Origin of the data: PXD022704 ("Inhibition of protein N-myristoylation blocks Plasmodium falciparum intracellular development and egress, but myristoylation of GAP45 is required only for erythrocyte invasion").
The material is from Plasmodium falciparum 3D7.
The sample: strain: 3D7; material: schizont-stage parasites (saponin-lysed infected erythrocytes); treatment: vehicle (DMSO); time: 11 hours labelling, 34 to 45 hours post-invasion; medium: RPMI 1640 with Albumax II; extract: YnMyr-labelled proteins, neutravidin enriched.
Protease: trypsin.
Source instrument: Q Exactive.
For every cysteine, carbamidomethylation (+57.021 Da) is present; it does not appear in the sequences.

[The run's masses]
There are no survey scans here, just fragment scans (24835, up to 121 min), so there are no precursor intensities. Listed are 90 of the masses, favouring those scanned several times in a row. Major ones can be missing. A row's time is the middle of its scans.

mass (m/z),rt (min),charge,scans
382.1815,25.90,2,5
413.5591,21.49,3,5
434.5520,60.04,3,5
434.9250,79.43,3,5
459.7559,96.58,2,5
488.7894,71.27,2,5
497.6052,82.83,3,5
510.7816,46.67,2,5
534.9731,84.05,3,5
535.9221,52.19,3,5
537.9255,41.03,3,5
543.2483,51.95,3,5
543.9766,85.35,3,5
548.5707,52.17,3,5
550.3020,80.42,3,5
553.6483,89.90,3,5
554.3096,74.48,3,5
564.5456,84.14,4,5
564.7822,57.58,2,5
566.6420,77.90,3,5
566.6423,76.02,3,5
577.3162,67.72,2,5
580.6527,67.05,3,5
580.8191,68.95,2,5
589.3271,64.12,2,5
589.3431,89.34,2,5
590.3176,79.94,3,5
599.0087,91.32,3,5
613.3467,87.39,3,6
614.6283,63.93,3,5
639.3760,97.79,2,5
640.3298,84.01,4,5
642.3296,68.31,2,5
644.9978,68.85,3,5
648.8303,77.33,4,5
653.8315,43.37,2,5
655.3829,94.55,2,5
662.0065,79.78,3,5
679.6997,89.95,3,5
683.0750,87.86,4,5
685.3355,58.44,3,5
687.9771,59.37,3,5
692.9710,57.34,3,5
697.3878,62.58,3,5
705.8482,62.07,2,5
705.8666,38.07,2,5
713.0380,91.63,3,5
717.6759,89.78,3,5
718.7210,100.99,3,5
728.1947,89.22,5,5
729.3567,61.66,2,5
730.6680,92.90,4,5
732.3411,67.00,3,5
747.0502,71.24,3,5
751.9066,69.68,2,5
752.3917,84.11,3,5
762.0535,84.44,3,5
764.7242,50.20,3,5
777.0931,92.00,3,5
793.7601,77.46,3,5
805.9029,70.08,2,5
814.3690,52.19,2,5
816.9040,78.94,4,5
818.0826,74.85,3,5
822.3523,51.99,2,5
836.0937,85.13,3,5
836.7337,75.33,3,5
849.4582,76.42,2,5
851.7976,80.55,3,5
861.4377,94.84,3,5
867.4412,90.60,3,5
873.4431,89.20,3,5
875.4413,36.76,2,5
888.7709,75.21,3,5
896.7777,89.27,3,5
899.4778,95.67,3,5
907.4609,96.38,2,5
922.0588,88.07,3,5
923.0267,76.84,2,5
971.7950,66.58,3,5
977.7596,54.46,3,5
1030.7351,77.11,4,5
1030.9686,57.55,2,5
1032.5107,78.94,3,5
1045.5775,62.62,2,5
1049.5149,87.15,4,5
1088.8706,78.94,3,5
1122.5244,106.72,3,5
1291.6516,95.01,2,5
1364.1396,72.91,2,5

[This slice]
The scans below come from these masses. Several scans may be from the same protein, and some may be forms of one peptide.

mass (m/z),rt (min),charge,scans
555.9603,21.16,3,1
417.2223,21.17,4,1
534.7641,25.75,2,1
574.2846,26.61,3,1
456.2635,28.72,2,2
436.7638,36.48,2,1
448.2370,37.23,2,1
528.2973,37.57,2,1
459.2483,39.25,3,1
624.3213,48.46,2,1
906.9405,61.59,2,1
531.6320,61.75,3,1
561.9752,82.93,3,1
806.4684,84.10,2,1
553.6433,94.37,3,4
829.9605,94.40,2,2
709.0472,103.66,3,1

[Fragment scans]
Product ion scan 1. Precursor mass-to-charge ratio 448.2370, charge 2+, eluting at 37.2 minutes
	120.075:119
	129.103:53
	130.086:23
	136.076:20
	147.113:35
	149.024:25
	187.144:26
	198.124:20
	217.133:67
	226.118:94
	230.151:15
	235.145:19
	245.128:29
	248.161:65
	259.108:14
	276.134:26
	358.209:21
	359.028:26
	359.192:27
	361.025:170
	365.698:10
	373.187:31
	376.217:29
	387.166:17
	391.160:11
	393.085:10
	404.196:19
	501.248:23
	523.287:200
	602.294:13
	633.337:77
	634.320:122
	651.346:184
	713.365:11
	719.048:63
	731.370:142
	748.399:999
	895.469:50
ID: FPQFQTK
Probability correct: 99%
Source protein: Uncharacterized protein (PF3D7_1459400, Q8IKN7)
Interpreted peaks:
m/z 748.399: y6
m/z 523.287: y4
m/z 651.346: y5
m/z 731.370: y6-NH3
m/z 634.320: y5-NH3
m/z 226.118: internal PQ
m/z 633.337: y5-H2O
m/z 217.133: a2
m/z 248.161: y2
m/z 129.103: y1-H2O
m/z 895.469: precursor
m/z 147.113: y1
m/z 373.187: b3
m/z 376.217: y3
m/z 245.128: b2
m/z 359.192: y3-NH3
m/z 276.134: internal QF
m/z 130.086: y1-NH3
m/z 501.248: internal PQFQ
m/z 358.209: y3-H2O
m/z 198.124: internal PQ-CO
m/z 404.196: internal QFQ
m/z 230.151: y2-H2O
m/z 602.294: internal PQFQT
m/z 365.698: y6-H2O++

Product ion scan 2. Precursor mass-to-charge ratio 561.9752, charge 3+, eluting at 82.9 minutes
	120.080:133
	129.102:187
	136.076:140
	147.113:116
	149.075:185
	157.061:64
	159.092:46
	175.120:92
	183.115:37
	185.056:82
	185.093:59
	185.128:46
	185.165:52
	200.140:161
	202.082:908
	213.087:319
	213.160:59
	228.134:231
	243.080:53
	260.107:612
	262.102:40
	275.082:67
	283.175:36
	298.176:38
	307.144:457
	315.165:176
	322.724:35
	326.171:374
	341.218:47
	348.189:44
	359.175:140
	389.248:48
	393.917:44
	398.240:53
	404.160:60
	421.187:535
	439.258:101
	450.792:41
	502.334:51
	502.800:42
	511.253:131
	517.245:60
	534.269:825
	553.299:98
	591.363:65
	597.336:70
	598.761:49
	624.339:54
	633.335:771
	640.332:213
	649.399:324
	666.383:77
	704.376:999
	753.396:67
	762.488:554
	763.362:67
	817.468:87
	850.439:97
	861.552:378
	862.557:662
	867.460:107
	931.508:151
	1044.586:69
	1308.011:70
ID: SNLPDILNIAVINCK
Probability correct: 99%
Source protein: Uncharacterized protein (PF3D7_1459400, Q8IKN7)
Interpreted peaks:
m/z 704.376: y6
m/z 202.082: b2
m/z 534.269: y4
m/z 633.335: y5
m/z 421.187: y3
m/z 307.144: y2
m/z 326.171: internal LPD
m/z 213.087: internal PD
m/z 228.134: internal NL
m/z 640.332: b6
m/z 129.102: y1-H2O
m/z 315.165: b3
m/z 200.140: internal NL-CO
m/z 931.508: y8
m/z 147.113: y1
m/z 867.460: b8
m/z 439.258: internal LPDI
m/z 553.299: internal PDILN
m/z 850.439: b8-NH3
m/z 817.468: y7
m/z 185.056: b2-NH3
m/z 666.383: internal PDILNI
m/z 1044.586: y9
m/z 275.082: internal NC
m/z 517.245: y4-NH3
m/z 404.160: y3-NH3
m/z 213.160: internal VI
m/z 185.093: internal PD-CO
m/z 398.240: internal NIAV
m/z 185.165: internal VI-CO
m/z 341.218: internal ILN
m/z 185.128: internal IA
Apparently also in the isolation window: MQVLFITLR (2+), giving y1 175.120, b2 260.107, b3 359.175, y3 389.248, y4 502.334, y5 649.399, y6 762.488, y7 861.552

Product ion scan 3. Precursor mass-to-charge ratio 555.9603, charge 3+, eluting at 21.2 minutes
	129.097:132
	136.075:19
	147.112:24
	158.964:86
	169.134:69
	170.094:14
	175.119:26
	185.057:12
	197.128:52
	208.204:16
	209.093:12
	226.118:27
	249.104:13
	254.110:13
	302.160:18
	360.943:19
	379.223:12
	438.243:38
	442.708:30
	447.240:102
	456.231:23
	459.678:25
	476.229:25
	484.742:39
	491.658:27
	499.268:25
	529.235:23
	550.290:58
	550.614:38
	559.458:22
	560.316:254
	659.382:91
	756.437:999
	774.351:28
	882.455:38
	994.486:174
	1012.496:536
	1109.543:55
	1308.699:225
ID: NDKNTSIHPVINASR
Probability correct: 90%
Source protein: Uncharacterized protein (PF3D7_1459400, Q8IKN7)
Interpreted peaks:
m/z 756.437: y7
m/z 560.316: y5
m/z 1308.699: y12
m/z 659.382: y6
m/z 169.134: internal PV-CO
m/z 550.290: precursor-NH3+++
m/z 197.128: internal PV
m/z 438.243: y8-H2O++
m/z 175.119: y1

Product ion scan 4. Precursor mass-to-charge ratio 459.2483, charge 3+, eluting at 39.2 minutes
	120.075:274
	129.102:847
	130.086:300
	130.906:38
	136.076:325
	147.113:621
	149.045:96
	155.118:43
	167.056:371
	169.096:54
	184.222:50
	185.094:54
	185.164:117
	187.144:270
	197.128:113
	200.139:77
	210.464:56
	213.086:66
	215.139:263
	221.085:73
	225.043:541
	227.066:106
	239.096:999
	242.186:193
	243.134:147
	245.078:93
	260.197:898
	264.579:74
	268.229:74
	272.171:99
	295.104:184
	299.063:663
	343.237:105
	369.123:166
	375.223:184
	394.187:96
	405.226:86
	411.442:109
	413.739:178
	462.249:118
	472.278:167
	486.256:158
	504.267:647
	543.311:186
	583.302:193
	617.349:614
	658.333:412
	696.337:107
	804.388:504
ID: KLTEADTLEDLK
Probability correct: 99%
Source protein: V-type proton ATPase subunit (PF3D7_1464700, Q8IKJ0)
Interpreted peaks:
m/z 260.197: y2
m/z 129.102: y1-H2O
m/z 504.267: y4
m/z 147.113: y1
m/z 617.349: y5
m/z 658.333: b6
m/z 130.086: y1-NH3
m/z 242.186: b2
m/z 543.311: b5
m/z 375.223: y3
m/z 472.278: b4
m/z 486.256: y4-H2O
m/z 343.237: b3

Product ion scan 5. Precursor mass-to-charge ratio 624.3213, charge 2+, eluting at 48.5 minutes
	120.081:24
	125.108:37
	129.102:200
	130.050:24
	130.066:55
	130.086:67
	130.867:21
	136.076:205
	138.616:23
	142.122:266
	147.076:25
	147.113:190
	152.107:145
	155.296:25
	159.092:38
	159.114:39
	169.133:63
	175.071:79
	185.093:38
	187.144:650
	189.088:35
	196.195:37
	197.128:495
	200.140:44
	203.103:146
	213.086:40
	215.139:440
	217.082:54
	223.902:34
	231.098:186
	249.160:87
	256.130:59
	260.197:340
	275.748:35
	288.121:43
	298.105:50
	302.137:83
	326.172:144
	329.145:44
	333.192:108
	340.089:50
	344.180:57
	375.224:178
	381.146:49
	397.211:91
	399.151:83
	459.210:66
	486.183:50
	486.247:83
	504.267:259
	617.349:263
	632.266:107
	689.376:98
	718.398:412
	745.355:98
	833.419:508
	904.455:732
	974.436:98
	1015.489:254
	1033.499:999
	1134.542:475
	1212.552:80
Against scan 4, this peptide measures about 128.10 Da lighter. Recurring here: scan 4's y1, y2, y3, y4 and y5. Shifted by that mass: scan 4's b3 to 215.139 (b2 here), b4 to 344.180 (b3 here).
ID: LTEADTLEDLK
Probability correct: 99%
Source protein: V-type proton ATPase subunit (PF3D7_1464700, Q8IKJ0)
Interpreted peaks:
m/z 1033.499: y9
m/z 904.455: y8
m/z 187.144: a2
m/z 833.419: y7
m/z 197.128: b2-H2O
m/z 1134.542: y10
m/z 215.139: b2
m/z 718.398: y6
m/z 260.197: y2
m/z 617.349: y5
m/z 504.267: y4
m/z 1015.489: y9-H2O
m/z 129.102: y1-H2O
m/z 147.113: y1
m/z 231.098: internal TE
m/z 375.224: y3
m/z 203.103: internal TE-CO
m/z 326.172: b3-H2O
m/z 397.211: b4-H2O
m/z 486.247: y4-H2O
m/z 130.086: y1-NH3
m/z 459.210: internal DTLE
m/z 344.180: b3
m/z 217.082: internal DT
m/z 288.121: internal ADT
m/z 213.086: internal TE-H2O
m/z 189.088: internal DT-CO

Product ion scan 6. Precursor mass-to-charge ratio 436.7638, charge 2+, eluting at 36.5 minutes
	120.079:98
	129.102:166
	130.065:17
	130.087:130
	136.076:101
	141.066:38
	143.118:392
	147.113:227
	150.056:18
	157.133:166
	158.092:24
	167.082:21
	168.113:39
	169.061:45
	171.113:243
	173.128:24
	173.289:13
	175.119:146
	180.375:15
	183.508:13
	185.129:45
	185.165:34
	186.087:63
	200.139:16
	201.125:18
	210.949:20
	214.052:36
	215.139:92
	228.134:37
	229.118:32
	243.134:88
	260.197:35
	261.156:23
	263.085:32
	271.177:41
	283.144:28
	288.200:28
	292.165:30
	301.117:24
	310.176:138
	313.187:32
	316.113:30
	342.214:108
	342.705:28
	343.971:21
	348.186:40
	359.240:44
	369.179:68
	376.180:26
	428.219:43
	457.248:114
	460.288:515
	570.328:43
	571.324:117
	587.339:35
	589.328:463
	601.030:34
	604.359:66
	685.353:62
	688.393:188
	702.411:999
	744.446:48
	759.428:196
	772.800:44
ID: AVLETALR
Probability correct: 95%
Source protein: Ubiquitin fusion degradation protein 1, putative (PF3D7_1418000, Q8ILR6)
Interpreted peaks:
m/z 702.411: y6
m/z 460.288: y4
m/z 589.328: y5
m/z 143.118: a2
m/z 171.113: b2
m/z 157.133: internal AL-CO
m/z 175.119: y1
m/z 571.324: y5-H2O
m/z 342.214: y3-NH3
m/z 215.139: internal LE-CO
m/z 243.134: internal LE
m/z 185.129: internal AL
m/z 359.240: y3
m/z 271.177: y2-NH3
m/z 342.705: y6-H2O++
m/z 288.200: y2
m/z 158.092: y1-NH3

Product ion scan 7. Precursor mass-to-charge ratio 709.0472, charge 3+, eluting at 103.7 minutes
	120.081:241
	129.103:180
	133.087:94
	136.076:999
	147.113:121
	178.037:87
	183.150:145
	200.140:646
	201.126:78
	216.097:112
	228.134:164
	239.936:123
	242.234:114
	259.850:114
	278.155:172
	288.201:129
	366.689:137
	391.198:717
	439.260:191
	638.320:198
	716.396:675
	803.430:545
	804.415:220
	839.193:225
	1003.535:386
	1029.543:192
ID: NLYLVDQIYSLSPILDMK
Probability correct: 90%
Source protein: Splicing factor 3B subunit 3, putative (PF3D7_1234800, Q8I574)
Interpreted peaks:
m/z 136.076: Imm-Y
m/z 391.198: b3
m/z 716.396: y6
m/z 200.140: a2
m/z 803.430: y7
m/z 1003.535: y9
m/z 129.103: y1-H2O
m/z 278.155: y2
m/z 228.134: b2
m/z 147.113: y1

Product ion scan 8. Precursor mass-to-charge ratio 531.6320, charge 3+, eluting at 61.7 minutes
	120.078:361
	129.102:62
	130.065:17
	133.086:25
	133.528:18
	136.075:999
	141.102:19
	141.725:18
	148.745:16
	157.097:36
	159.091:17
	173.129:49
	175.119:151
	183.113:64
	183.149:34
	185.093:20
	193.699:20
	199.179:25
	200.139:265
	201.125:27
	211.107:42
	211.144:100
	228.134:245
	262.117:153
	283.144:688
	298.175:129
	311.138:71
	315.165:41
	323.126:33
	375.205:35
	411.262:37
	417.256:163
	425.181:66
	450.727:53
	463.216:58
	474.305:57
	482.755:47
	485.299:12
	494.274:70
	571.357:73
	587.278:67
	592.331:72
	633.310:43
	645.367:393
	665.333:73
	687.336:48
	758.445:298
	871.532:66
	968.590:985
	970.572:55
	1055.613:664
ID: YFNISPLIIDNKR
Probability correct: 99%
Source protein: Uncharacterized protein (PF3D7_1459400, Q8IKN7)
Interpreted peaks:
m/z 136.075: Imm-Y
m/z 968.590: y8
m/z 283.144: a2
m/z 1055.613: y9
m/z 645.367: y5
m/z 120.078: Imm-F
m/z 758.445: y6
m/z 200.139: internal NI-CO
m/z 228.134: internal NI
m/z 417.256: y3
m/z 262.117: internal FN
m/z 175.119: y1
m/z 298.175: internal ISP
m/z 211.144: internal PL
m/z 311.138: b2
m/z 871.532: y7
m/z 425.181: b3
m/z 183.113: internal IS-H2O
m/z 173.129: internal IS-CO
m/z 315.165: internal NIS
m/z 411.262: internal ISPL
m/z 157.097: internal SP-CO
m/z 375.205: internal FNI
m/z 183.149: internal PL-CO
m/z 201.125: internal IS
m/z 185.093: internal SP

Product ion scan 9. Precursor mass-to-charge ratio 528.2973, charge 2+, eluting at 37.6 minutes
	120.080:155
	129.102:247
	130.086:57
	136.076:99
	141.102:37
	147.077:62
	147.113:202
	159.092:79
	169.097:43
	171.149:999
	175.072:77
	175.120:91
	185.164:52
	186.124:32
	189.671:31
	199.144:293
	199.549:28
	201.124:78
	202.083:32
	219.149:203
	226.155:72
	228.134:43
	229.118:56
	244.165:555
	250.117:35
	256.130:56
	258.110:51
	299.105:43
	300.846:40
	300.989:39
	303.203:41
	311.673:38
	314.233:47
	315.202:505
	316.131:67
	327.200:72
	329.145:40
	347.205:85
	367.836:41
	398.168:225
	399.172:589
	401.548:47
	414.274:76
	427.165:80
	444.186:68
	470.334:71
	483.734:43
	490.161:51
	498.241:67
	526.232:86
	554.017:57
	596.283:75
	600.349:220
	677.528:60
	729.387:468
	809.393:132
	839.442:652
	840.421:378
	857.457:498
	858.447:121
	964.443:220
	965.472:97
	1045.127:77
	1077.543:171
ID: VVQEWVAPK
Probability correct: 99%
Source protein: Splicing factor 3B subunit 3, putative (PF3D7_1234800, Q8I574)
Interpreted peaks:
m/z 171.149: a2
m/z 839.442: y7-H2O
m/z 244.165: y2
m/z 315.202: y3
m/z 857.457: y7
m/z 729.387: y6
m/z 840.421: y7-NH3
m/z 199.144: b2
m/z 129.102: y1-H2O
m/z 600.349: y5
m/z 147.113: y1
m/z 159.092: Imm-W
m/z 414.274: y4
m/z 327.200: b3
m/z 226.155: y2-H2O
m/z 444.186: internal QEW
m/z 316.131: internal EW
m/z 130.086: y1-NH3
m/z 258.110: internal QE
m/z 169.097: internal AP
m/z 228.134: internal VQ
m/z 141.102: internal AP-CO

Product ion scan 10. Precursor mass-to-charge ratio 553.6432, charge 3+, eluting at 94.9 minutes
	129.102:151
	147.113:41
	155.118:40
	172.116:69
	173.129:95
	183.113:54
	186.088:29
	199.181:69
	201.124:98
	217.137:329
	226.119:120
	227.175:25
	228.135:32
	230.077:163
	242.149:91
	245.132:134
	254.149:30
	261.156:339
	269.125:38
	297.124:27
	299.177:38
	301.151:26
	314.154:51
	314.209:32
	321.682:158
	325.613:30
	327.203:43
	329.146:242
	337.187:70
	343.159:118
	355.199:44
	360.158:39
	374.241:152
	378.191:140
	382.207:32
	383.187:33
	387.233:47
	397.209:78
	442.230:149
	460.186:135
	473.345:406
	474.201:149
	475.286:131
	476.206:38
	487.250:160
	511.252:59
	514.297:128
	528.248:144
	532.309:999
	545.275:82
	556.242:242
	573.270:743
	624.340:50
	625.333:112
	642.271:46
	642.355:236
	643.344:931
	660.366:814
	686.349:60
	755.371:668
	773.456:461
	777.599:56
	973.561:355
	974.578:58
ID: MIDNVISLIQGTLNK
Probability correct: 99%
Source protein: V-type proton ATPase subunit (PF3D7_1464700, Q8IKJ0)
Interpreted peaks:
m/z 532.309: y5
m/z 643.344: y6-NH3
m/z 660.366: y6
m/z 573.270: b5
m/z 755.371: b7-H2O
m/z 773.456: y7
m/z 973.561: y9
m/z 261.156: y2
m/z 217.137: a2
m/z 329.146: internal DNV
m/z 556.242: b5-NH3
m/z 642.355: y6-H2O
m/z 230.077: internal DN
m/z 321.682: y6-H2O++
m/z 374.241: y3
m/z 129.102: y1-H2O
m/z 474.201: b4
m/z 442.230: internal IDNV
m/z 245.132: b2
m/z 475.286: y4
m/z 514.297: y5-H2O
m/z 343.159: internal IDN
m/z 201.124: internal IS
m/z 173.129: internal IS-CO
m/z 242.149: internal IQ
m/z 545.275: a5
m/z 199.181: internal LI-CO
m/z 686.349: b6
m/z 183.113: internal IS-H2O
m/z 387.233: y7++
m/z 327.203: internal NVI
m/z 147.113: y1
m/z 360.158: b3
m/z 314.209: internal ISL
m/z 228.135: internal LN
m/z 186.088: internal QG
m/z 227.175: internal LI

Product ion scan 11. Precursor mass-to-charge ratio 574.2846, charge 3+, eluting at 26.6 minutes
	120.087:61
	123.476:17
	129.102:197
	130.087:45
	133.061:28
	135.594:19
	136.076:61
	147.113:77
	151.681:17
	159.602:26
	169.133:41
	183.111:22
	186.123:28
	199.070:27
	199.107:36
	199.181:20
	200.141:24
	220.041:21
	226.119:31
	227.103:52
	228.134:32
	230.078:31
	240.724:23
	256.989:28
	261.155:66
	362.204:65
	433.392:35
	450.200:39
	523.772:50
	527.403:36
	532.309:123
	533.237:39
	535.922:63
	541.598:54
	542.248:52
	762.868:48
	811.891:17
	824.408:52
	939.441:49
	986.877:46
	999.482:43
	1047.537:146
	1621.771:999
ID: VPEEAKQDEYGITNK
Probability correct: 99%
Source protein: Splicing factor 3B subunit 3, putative (PF3D7_1234800, Q8I574)
Interpreted peaks:
m/z 1621.771: y14
m/z 129.102: y1-H2O
m/z 532.309: y5
m/z 147.113: y1
m/z 261.155: y2
m/z 362.204: y3
m/z 136.076: Imm-Y
m/z 227.103: internal PE
m/z 824.408: y7
m/z 939.441: y8
m/z 762.868: y13++
m/z 130.087: y1-NH3
m/z 169.133: a2
m/z 199.107: internal PE-CO
m/z 200.141: internal AK

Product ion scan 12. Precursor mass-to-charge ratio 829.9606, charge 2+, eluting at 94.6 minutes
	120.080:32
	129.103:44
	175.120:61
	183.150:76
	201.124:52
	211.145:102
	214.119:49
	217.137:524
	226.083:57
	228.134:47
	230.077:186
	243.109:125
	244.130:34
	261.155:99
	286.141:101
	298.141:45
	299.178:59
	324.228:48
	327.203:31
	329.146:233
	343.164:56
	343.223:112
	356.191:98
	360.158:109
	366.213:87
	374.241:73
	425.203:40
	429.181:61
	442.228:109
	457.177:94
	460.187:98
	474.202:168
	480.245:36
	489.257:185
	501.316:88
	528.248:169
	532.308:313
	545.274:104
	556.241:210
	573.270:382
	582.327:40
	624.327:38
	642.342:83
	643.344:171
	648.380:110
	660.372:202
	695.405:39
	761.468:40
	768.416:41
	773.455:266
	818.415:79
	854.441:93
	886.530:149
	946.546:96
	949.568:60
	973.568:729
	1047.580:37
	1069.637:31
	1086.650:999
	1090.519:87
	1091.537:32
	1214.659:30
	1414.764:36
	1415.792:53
Same neutral mass as scan 10, at another charge and at about the same time. The peaks in common include scan 10's b4, b5, y2, y3, y5, y6, y7 and y9.
ID: MIDNVISLIQGTLNK
Probability correct: 99%
Source protein: V-type proton ATPase subunit (PF3D7_1464700, Q8IKJ0)
Interpreted peaks:
m/z 1086.650: y10
m/z 973.568: y9
m/z 217.137: a2
m/z 573.270: b5
m/z 532.308: y5
m/z 773.455: y7
m/z 329.146: internal DNV
m/z 556.241: b5-NH3
m/z 660.372: y6
m/z 230.077: internal DN
m/z 643.344: y6-NH3
m/z 474.202: b4
m/z 886.530: y8
m/z 360.158: b3
m/z 442.228: internal IDNV
m/z 545.274: a5
m/z 261.155: y2
m/z 457.177: b4-NH3
m/z 374.241: y3
m/z 343.164: internal IDN
m/z 201.124: internal IS
m/z 214.119: internal NV
m/z 228.134: internal LN
m/z 129.103: y1-H2O
m/z 244.130: y2-NH3
m/z 327.203: internal NVI
m/z 1069.637: y10-NH3

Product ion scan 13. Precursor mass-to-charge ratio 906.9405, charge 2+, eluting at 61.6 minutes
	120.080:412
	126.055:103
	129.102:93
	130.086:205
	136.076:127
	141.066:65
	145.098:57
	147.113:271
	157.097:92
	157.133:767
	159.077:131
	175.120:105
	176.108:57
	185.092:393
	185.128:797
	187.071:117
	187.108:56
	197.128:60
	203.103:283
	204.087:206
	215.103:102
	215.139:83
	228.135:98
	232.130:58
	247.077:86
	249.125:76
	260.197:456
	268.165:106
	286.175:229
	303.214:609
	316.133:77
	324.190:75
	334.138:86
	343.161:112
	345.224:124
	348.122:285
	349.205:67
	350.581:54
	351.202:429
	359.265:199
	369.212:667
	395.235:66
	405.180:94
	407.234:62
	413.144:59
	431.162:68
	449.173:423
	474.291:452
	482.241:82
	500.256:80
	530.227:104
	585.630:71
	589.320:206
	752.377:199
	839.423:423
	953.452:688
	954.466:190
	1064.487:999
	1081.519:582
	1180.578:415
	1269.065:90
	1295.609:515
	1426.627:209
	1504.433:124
ID: AITTMDVQNSYDDVLK
Probability correct: 99%
Source protein: V-type proton ATPase subunit (PF3D7_1464700, Q8IKJ0)
Interpreted peaks:
m/z 1064.487: y9-NH3
m/z 185.128: b2
m/z 157.133: a2
m/z 953.452: y8
m/z 369.212: b4-H2O
m/z 1081.519: y9
m/z 1295.609: y11
m/z 260.197: y2
m/z 474.291: y4
m/z 449.173: internal TTMD
m/z 839.423: y7
m/z 1180.578: y10
m/z 185.092: internal TT-H2O
m/z 348.122: internal TMD
m/z 203.103: internal TT
m/z 147.113: y1
m/z 286.175: b3
m/z 1426.627: y12
m/z 589.320: y5
m/z 130.086: y1-NH3
m/z 359.265: y3
m/z 752.377: y6
m/z 136.076: Imm-Y
m/z 343.161: internal DVQ
m/z 268.165: b3-H2O
m/z 215.103: internal DV
m/z 228.135: internal VQ
m/z 129.102: y1-H2O
m/z 247.077: internal MD
m/z 215.139: internal IT
m/z 500.256: b5-H2O
m/z 197.128: internal IT-H2O
m/z 187.108: internal DV-CO

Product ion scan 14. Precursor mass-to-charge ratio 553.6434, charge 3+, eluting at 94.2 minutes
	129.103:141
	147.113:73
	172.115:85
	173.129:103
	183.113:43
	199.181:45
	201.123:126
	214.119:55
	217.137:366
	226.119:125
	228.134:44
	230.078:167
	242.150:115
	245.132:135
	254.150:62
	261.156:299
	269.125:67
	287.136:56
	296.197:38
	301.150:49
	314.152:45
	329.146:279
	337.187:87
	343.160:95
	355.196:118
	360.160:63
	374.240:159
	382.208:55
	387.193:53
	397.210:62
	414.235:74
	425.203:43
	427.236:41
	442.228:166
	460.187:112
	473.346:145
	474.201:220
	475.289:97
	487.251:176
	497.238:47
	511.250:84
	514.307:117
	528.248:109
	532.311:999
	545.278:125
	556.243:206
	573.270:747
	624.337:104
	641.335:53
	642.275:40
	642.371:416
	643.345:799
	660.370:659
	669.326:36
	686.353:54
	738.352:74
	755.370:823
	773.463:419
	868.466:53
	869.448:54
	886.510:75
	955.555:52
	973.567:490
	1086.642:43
Same precursor as scan 10. Recurring here: that scan's b6, y1, y2, y3, y4, y5, y6 and y9.
ID: MIDNVISLIQGTLNK
Probability correct: 99%
Source protein: V-type proton ATPase subunit (PF3D7_1464700, Q8IKJ0)
Interpreted peaks:
m/z 532.311: y5
m/z 755.370: b7-H2O
m/z 643.345: y6-NH3
m/z 573.270: b5
m/z 660.370: y6
m/z 973.567: y9
m/z 217.137: a2
m/z 261.156: y2
m/z 329.146: internal DNV
m/z 474.201: b4
m/z 556.243: b5-NH3
m/z 230.078: internal DN
m/z 442.228: internal IDNV
m/z 374.240: y3
m/z 129.103: y1-H2O
m/z 245.132: b2
m/z 201.123: internal IS
m/z 545.278: a5
m/z 242.150: internal IQ
m/z 173.129: internal IS-CO
m/z 475.289: y4
m/z 343.160: internal IDN
m/z 414.235: internal NVIS
m/z 147.113: y1
m/z 269.125: internal QGT-H2O
m/z 360.160: b3
m/z 287.136: internal QGT
m/z 214.119: internal NV
m/z 869.448: b8-NH3
m/z 686.353: b6
m/z 868.466: b8-H2O
m/z 955.555: y9-H2O
m/z 228.134: internal LN
m/z 183.113: internal IS-H2O
m/z 1086.642: y10
m/z 669.326: b6-NH3

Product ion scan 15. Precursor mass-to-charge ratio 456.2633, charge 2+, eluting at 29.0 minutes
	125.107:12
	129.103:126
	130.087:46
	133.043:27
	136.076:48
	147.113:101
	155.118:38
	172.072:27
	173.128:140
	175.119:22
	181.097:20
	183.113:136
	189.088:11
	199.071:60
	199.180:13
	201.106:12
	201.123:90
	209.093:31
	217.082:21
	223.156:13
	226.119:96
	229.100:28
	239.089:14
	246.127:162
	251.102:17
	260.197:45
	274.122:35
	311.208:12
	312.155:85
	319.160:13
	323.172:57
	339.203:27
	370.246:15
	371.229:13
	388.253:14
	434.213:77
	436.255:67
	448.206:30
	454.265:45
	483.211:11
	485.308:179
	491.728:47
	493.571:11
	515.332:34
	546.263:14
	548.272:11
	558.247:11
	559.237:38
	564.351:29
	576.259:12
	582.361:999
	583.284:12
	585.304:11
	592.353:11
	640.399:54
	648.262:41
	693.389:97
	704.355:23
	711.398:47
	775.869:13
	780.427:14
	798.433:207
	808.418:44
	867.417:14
ID: LSEPPQIK
Probability correct: 99%
Source protein: Uncharacterized protein (PF3D7_1459400, Q8IKN7)
Interpreted peaks:
m/z 582.361: y5
m/z 798.433: y7
m/z 485.308: y4
m/z 173.128: a2
m/z 183.113: b2-H2O
m/z 129.103: y1-H2O
m/z 147.113: y1
m/z 693.389: y6-H2O
m/z 226.119: internal PQ
m/z 201.123: b2
m/z 312.155: b3-H2O
m/z 436.255: internal PPQI
m/z 199.071: internal SE-H2O
m/z 323.172: internal PPQ
m/z 711.398: y6
m/z 130.087: y1-NH3
m/z 260.197: y2
m/z 339.203: internal PQI
m/z 217.082: internal SE
m/z 370.246: y3-H2O
m/z 388.253: y3
m/z 780.427: y7-H2O
m/z 371.229: y3-NH3
m/z 189.088: internal SE-CO

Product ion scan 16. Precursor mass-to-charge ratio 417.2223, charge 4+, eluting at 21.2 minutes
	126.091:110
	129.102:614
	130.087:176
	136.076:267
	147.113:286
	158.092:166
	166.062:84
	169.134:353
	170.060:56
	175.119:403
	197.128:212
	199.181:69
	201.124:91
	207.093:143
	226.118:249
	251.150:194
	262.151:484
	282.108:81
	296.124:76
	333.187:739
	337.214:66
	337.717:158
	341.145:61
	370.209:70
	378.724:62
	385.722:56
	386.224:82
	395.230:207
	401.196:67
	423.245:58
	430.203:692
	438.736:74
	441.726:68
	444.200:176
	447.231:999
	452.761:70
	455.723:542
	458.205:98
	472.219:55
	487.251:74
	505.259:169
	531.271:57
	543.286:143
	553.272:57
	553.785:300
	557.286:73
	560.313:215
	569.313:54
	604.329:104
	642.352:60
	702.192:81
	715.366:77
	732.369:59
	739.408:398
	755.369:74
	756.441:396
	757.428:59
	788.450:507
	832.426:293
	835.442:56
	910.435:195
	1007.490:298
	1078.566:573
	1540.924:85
The same neutral mass as scan 3, at another charge and at about the same time. Shared peaks include scan 3's y1, y5 and y7.
ID: NDKNTSIHPVINASR
Probability correct: 99%
Source protein: Uncharacterized protein (PF3D7_1459400, Q8IKN7)
Interpreted peaks:
m/z 447.231: y4
m/z 333.187: y3
m/z 430.203: y4-NH3
m/z 455.723: b8++
m/z 262.151: y2
m/z 175.119: y1
m/z 739.408: y7-NH3
m/z 756.441: y7
m/z 169.134: internal PV-CO
m/z 553.785: b10++
m/z 1007.490: b9
m/z 560.313: y5
m/z 197.128: internal PV
m/z 910.435: b8
m/z 251.150: internal IH
m/z 158.092: y1-NH3
m/z 543.286: y5-NH3
m/z 201.124: internal SI
m/z 755.369: b7-H2O
m/z 438.736: y8-NH3++
m/z 370.209: y7-NH3++
m/z 378.724: y7++
m/z 341.145: b3-NH3
m/z 642.352: y6-NH3
m/z 472.219: b4

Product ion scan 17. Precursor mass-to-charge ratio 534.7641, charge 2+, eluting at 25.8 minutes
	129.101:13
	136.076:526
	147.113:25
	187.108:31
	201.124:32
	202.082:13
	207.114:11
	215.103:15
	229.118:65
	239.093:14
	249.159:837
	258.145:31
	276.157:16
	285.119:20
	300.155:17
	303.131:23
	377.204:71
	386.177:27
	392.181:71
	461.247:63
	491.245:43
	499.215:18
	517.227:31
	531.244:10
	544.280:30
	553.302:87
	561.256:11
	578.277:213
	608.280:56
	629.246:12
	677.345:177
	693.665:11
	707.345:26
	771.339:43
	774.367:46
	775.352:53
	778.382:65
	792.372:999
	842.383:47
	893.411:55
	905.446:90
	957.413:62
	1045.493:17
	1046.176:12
ID: YIDVSNTEK
Probability correct: 99%
Source protein: Uncharacterized protein (PF3D7_1459400, Q8IKN7)
Interpreted peaks:
m/z 792.372: y7
m/z 249.159: a2
m/z 136.076: Imm-Y
m/z 578.277: b5
m/z 677.345: y6
m/z 905.446: y8
m/z 392.181: b3
m/z 377.204: y3
m/z 775.352: b7-H2O
m/z 774.367: y7-H2O
m/z 491.245: b4
m/z 187.108: internal VS
m/z 258.145: y2-H2O
m/z 147.113: y1
m/z 303.131: internal SNT
m/z 285.119: internal SNT-H2O
m/z 276.157: y2
m/z 215.103: internal DV
m/z 202.082: internal SN
m/z 129.101: y1-H2O
m/z 561.256: y5-NH3
Apparently also in the isolation window: IDAYM(ox)AQSR (2+), giving b2 229.118, b3 300.155, y4 461.247, y5 608.280, y7 842.383, y8 957.413

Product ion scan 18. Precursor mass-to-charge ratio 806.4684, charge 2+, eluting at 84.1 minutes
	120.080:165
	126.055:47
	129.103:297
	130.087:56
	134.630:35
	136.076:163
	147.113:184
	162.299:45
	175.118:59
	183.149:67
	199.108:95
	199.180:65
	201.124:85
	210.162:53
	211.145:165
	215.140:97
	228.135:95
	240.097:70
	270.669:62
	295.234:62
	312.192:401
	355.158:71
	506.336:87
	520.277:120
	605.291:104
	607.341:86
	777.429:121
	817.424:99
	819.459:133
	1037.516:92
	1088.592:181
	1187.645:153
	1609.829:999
ID: TPLIVLDNIIGQTSK
Probability correct: 90%
Source protein: Zinc finger protein, putative (PF3D7_1344300, C0H5H1)
Interpreted peaks:
m/z 312.192: b3
m/z 129.103: y1-H2O
m/z 147.113: y1
m/z 1088.592: y10
m/z 1187.645: y11
m/z 520.277: y5
m/z 199.108: b2
m/z 506.336: b5-H2O
m/z 130.087: y1-NH3

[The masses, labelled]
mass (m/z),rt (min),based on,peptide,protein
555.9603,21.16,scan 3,NDKNTSIHPVINASR,Uncharacterized protein (Q8IKN7)
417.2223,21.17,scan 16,NDKNTSIHPVINASR,Uncharacterized protein (Q8IKN7)
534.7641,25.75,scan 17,YIDVSNTEK,Uncharacterized protein (Q8IKN7)
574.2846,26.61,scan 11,VPEEAKQDEYGITNK,"Splicing factor 3B subunit 3, putative (Q8I574)"
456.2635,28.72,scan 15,LSEPPQIK,Uncharacterized protein (Q8IKN7)
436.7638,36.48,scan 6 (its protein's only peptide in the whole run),AVLETALR,"Ubiquitin fusion degradation protein 1, putative (Q8ILR6) (rests on one peptide)"
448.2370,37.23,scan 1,FPQFQTK,Uncharacterized protein (Q8IKN7)
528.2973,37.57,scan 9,VVQEWVAPK,"Splicing factor 3B subunit 3, putative (Q8I574)"
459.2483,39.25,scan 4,KLTEADTLEDLK,V-type proton ATPase subunit (Q8IKJ0)
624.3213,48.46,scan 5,LTEADTLEDLK,V-type proton ATPase subunit (Q8IKJ0)
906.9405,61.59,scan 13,AITTMDVQNSYDDVLK,V-type proton ATPase subunit (Q8IKJ0)
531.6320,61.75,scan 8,YFNISPLIIDNKR,Uncharacterized protein (Q8IKN7)
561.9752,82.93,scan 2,SNLPDILNIAVINCK,Uncharacterized protein (Q8IKN7)
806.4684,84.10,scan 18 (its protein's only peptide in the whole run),TPLIVLDNIIGQTSK,"Zinc finger protein, putative (C0H5H1) (rests on one peptide)"
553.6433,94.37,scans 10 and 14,MIDNVISLIQGTLNK,V-type proton ATPase subunit (Q8IKJ0)
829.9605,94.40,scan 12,MIDNVISLIQGTLNK,V-type proton ATPase subunit (Q8IKJ0)
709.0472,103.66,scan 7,NLYLVDQIYSLSPILDMK,"Splicing factor 3B subunit 3, putative (Q8I574)"

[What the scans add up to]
- Scans 1, 2, 3, 8, 15, 16 and 17: 6 peptides of Uncharacterized protein (PF3D7_1459400, Q8IKN7). These scans cover residues 84-92, 109-138, 200-206, 242-254 and 324-331 of its 340 residues.
- Scans 4, 5, 10, 12, 13 and 14: 4 peptides of V-type proton ATPase subunit (PF3D7_1464700, Q8IKJ0). These scans cover residues 32-43, 102-116 and 137-152 of its 382 residues.
- Scans 7, 9 and 11: 3 peptides of Splicing factor 3B subunit 3, putative (PF3D7_1234800, Q8I574). These scans cover residues 426-443, 563-571 and 1171-1185 of its 1329 residues.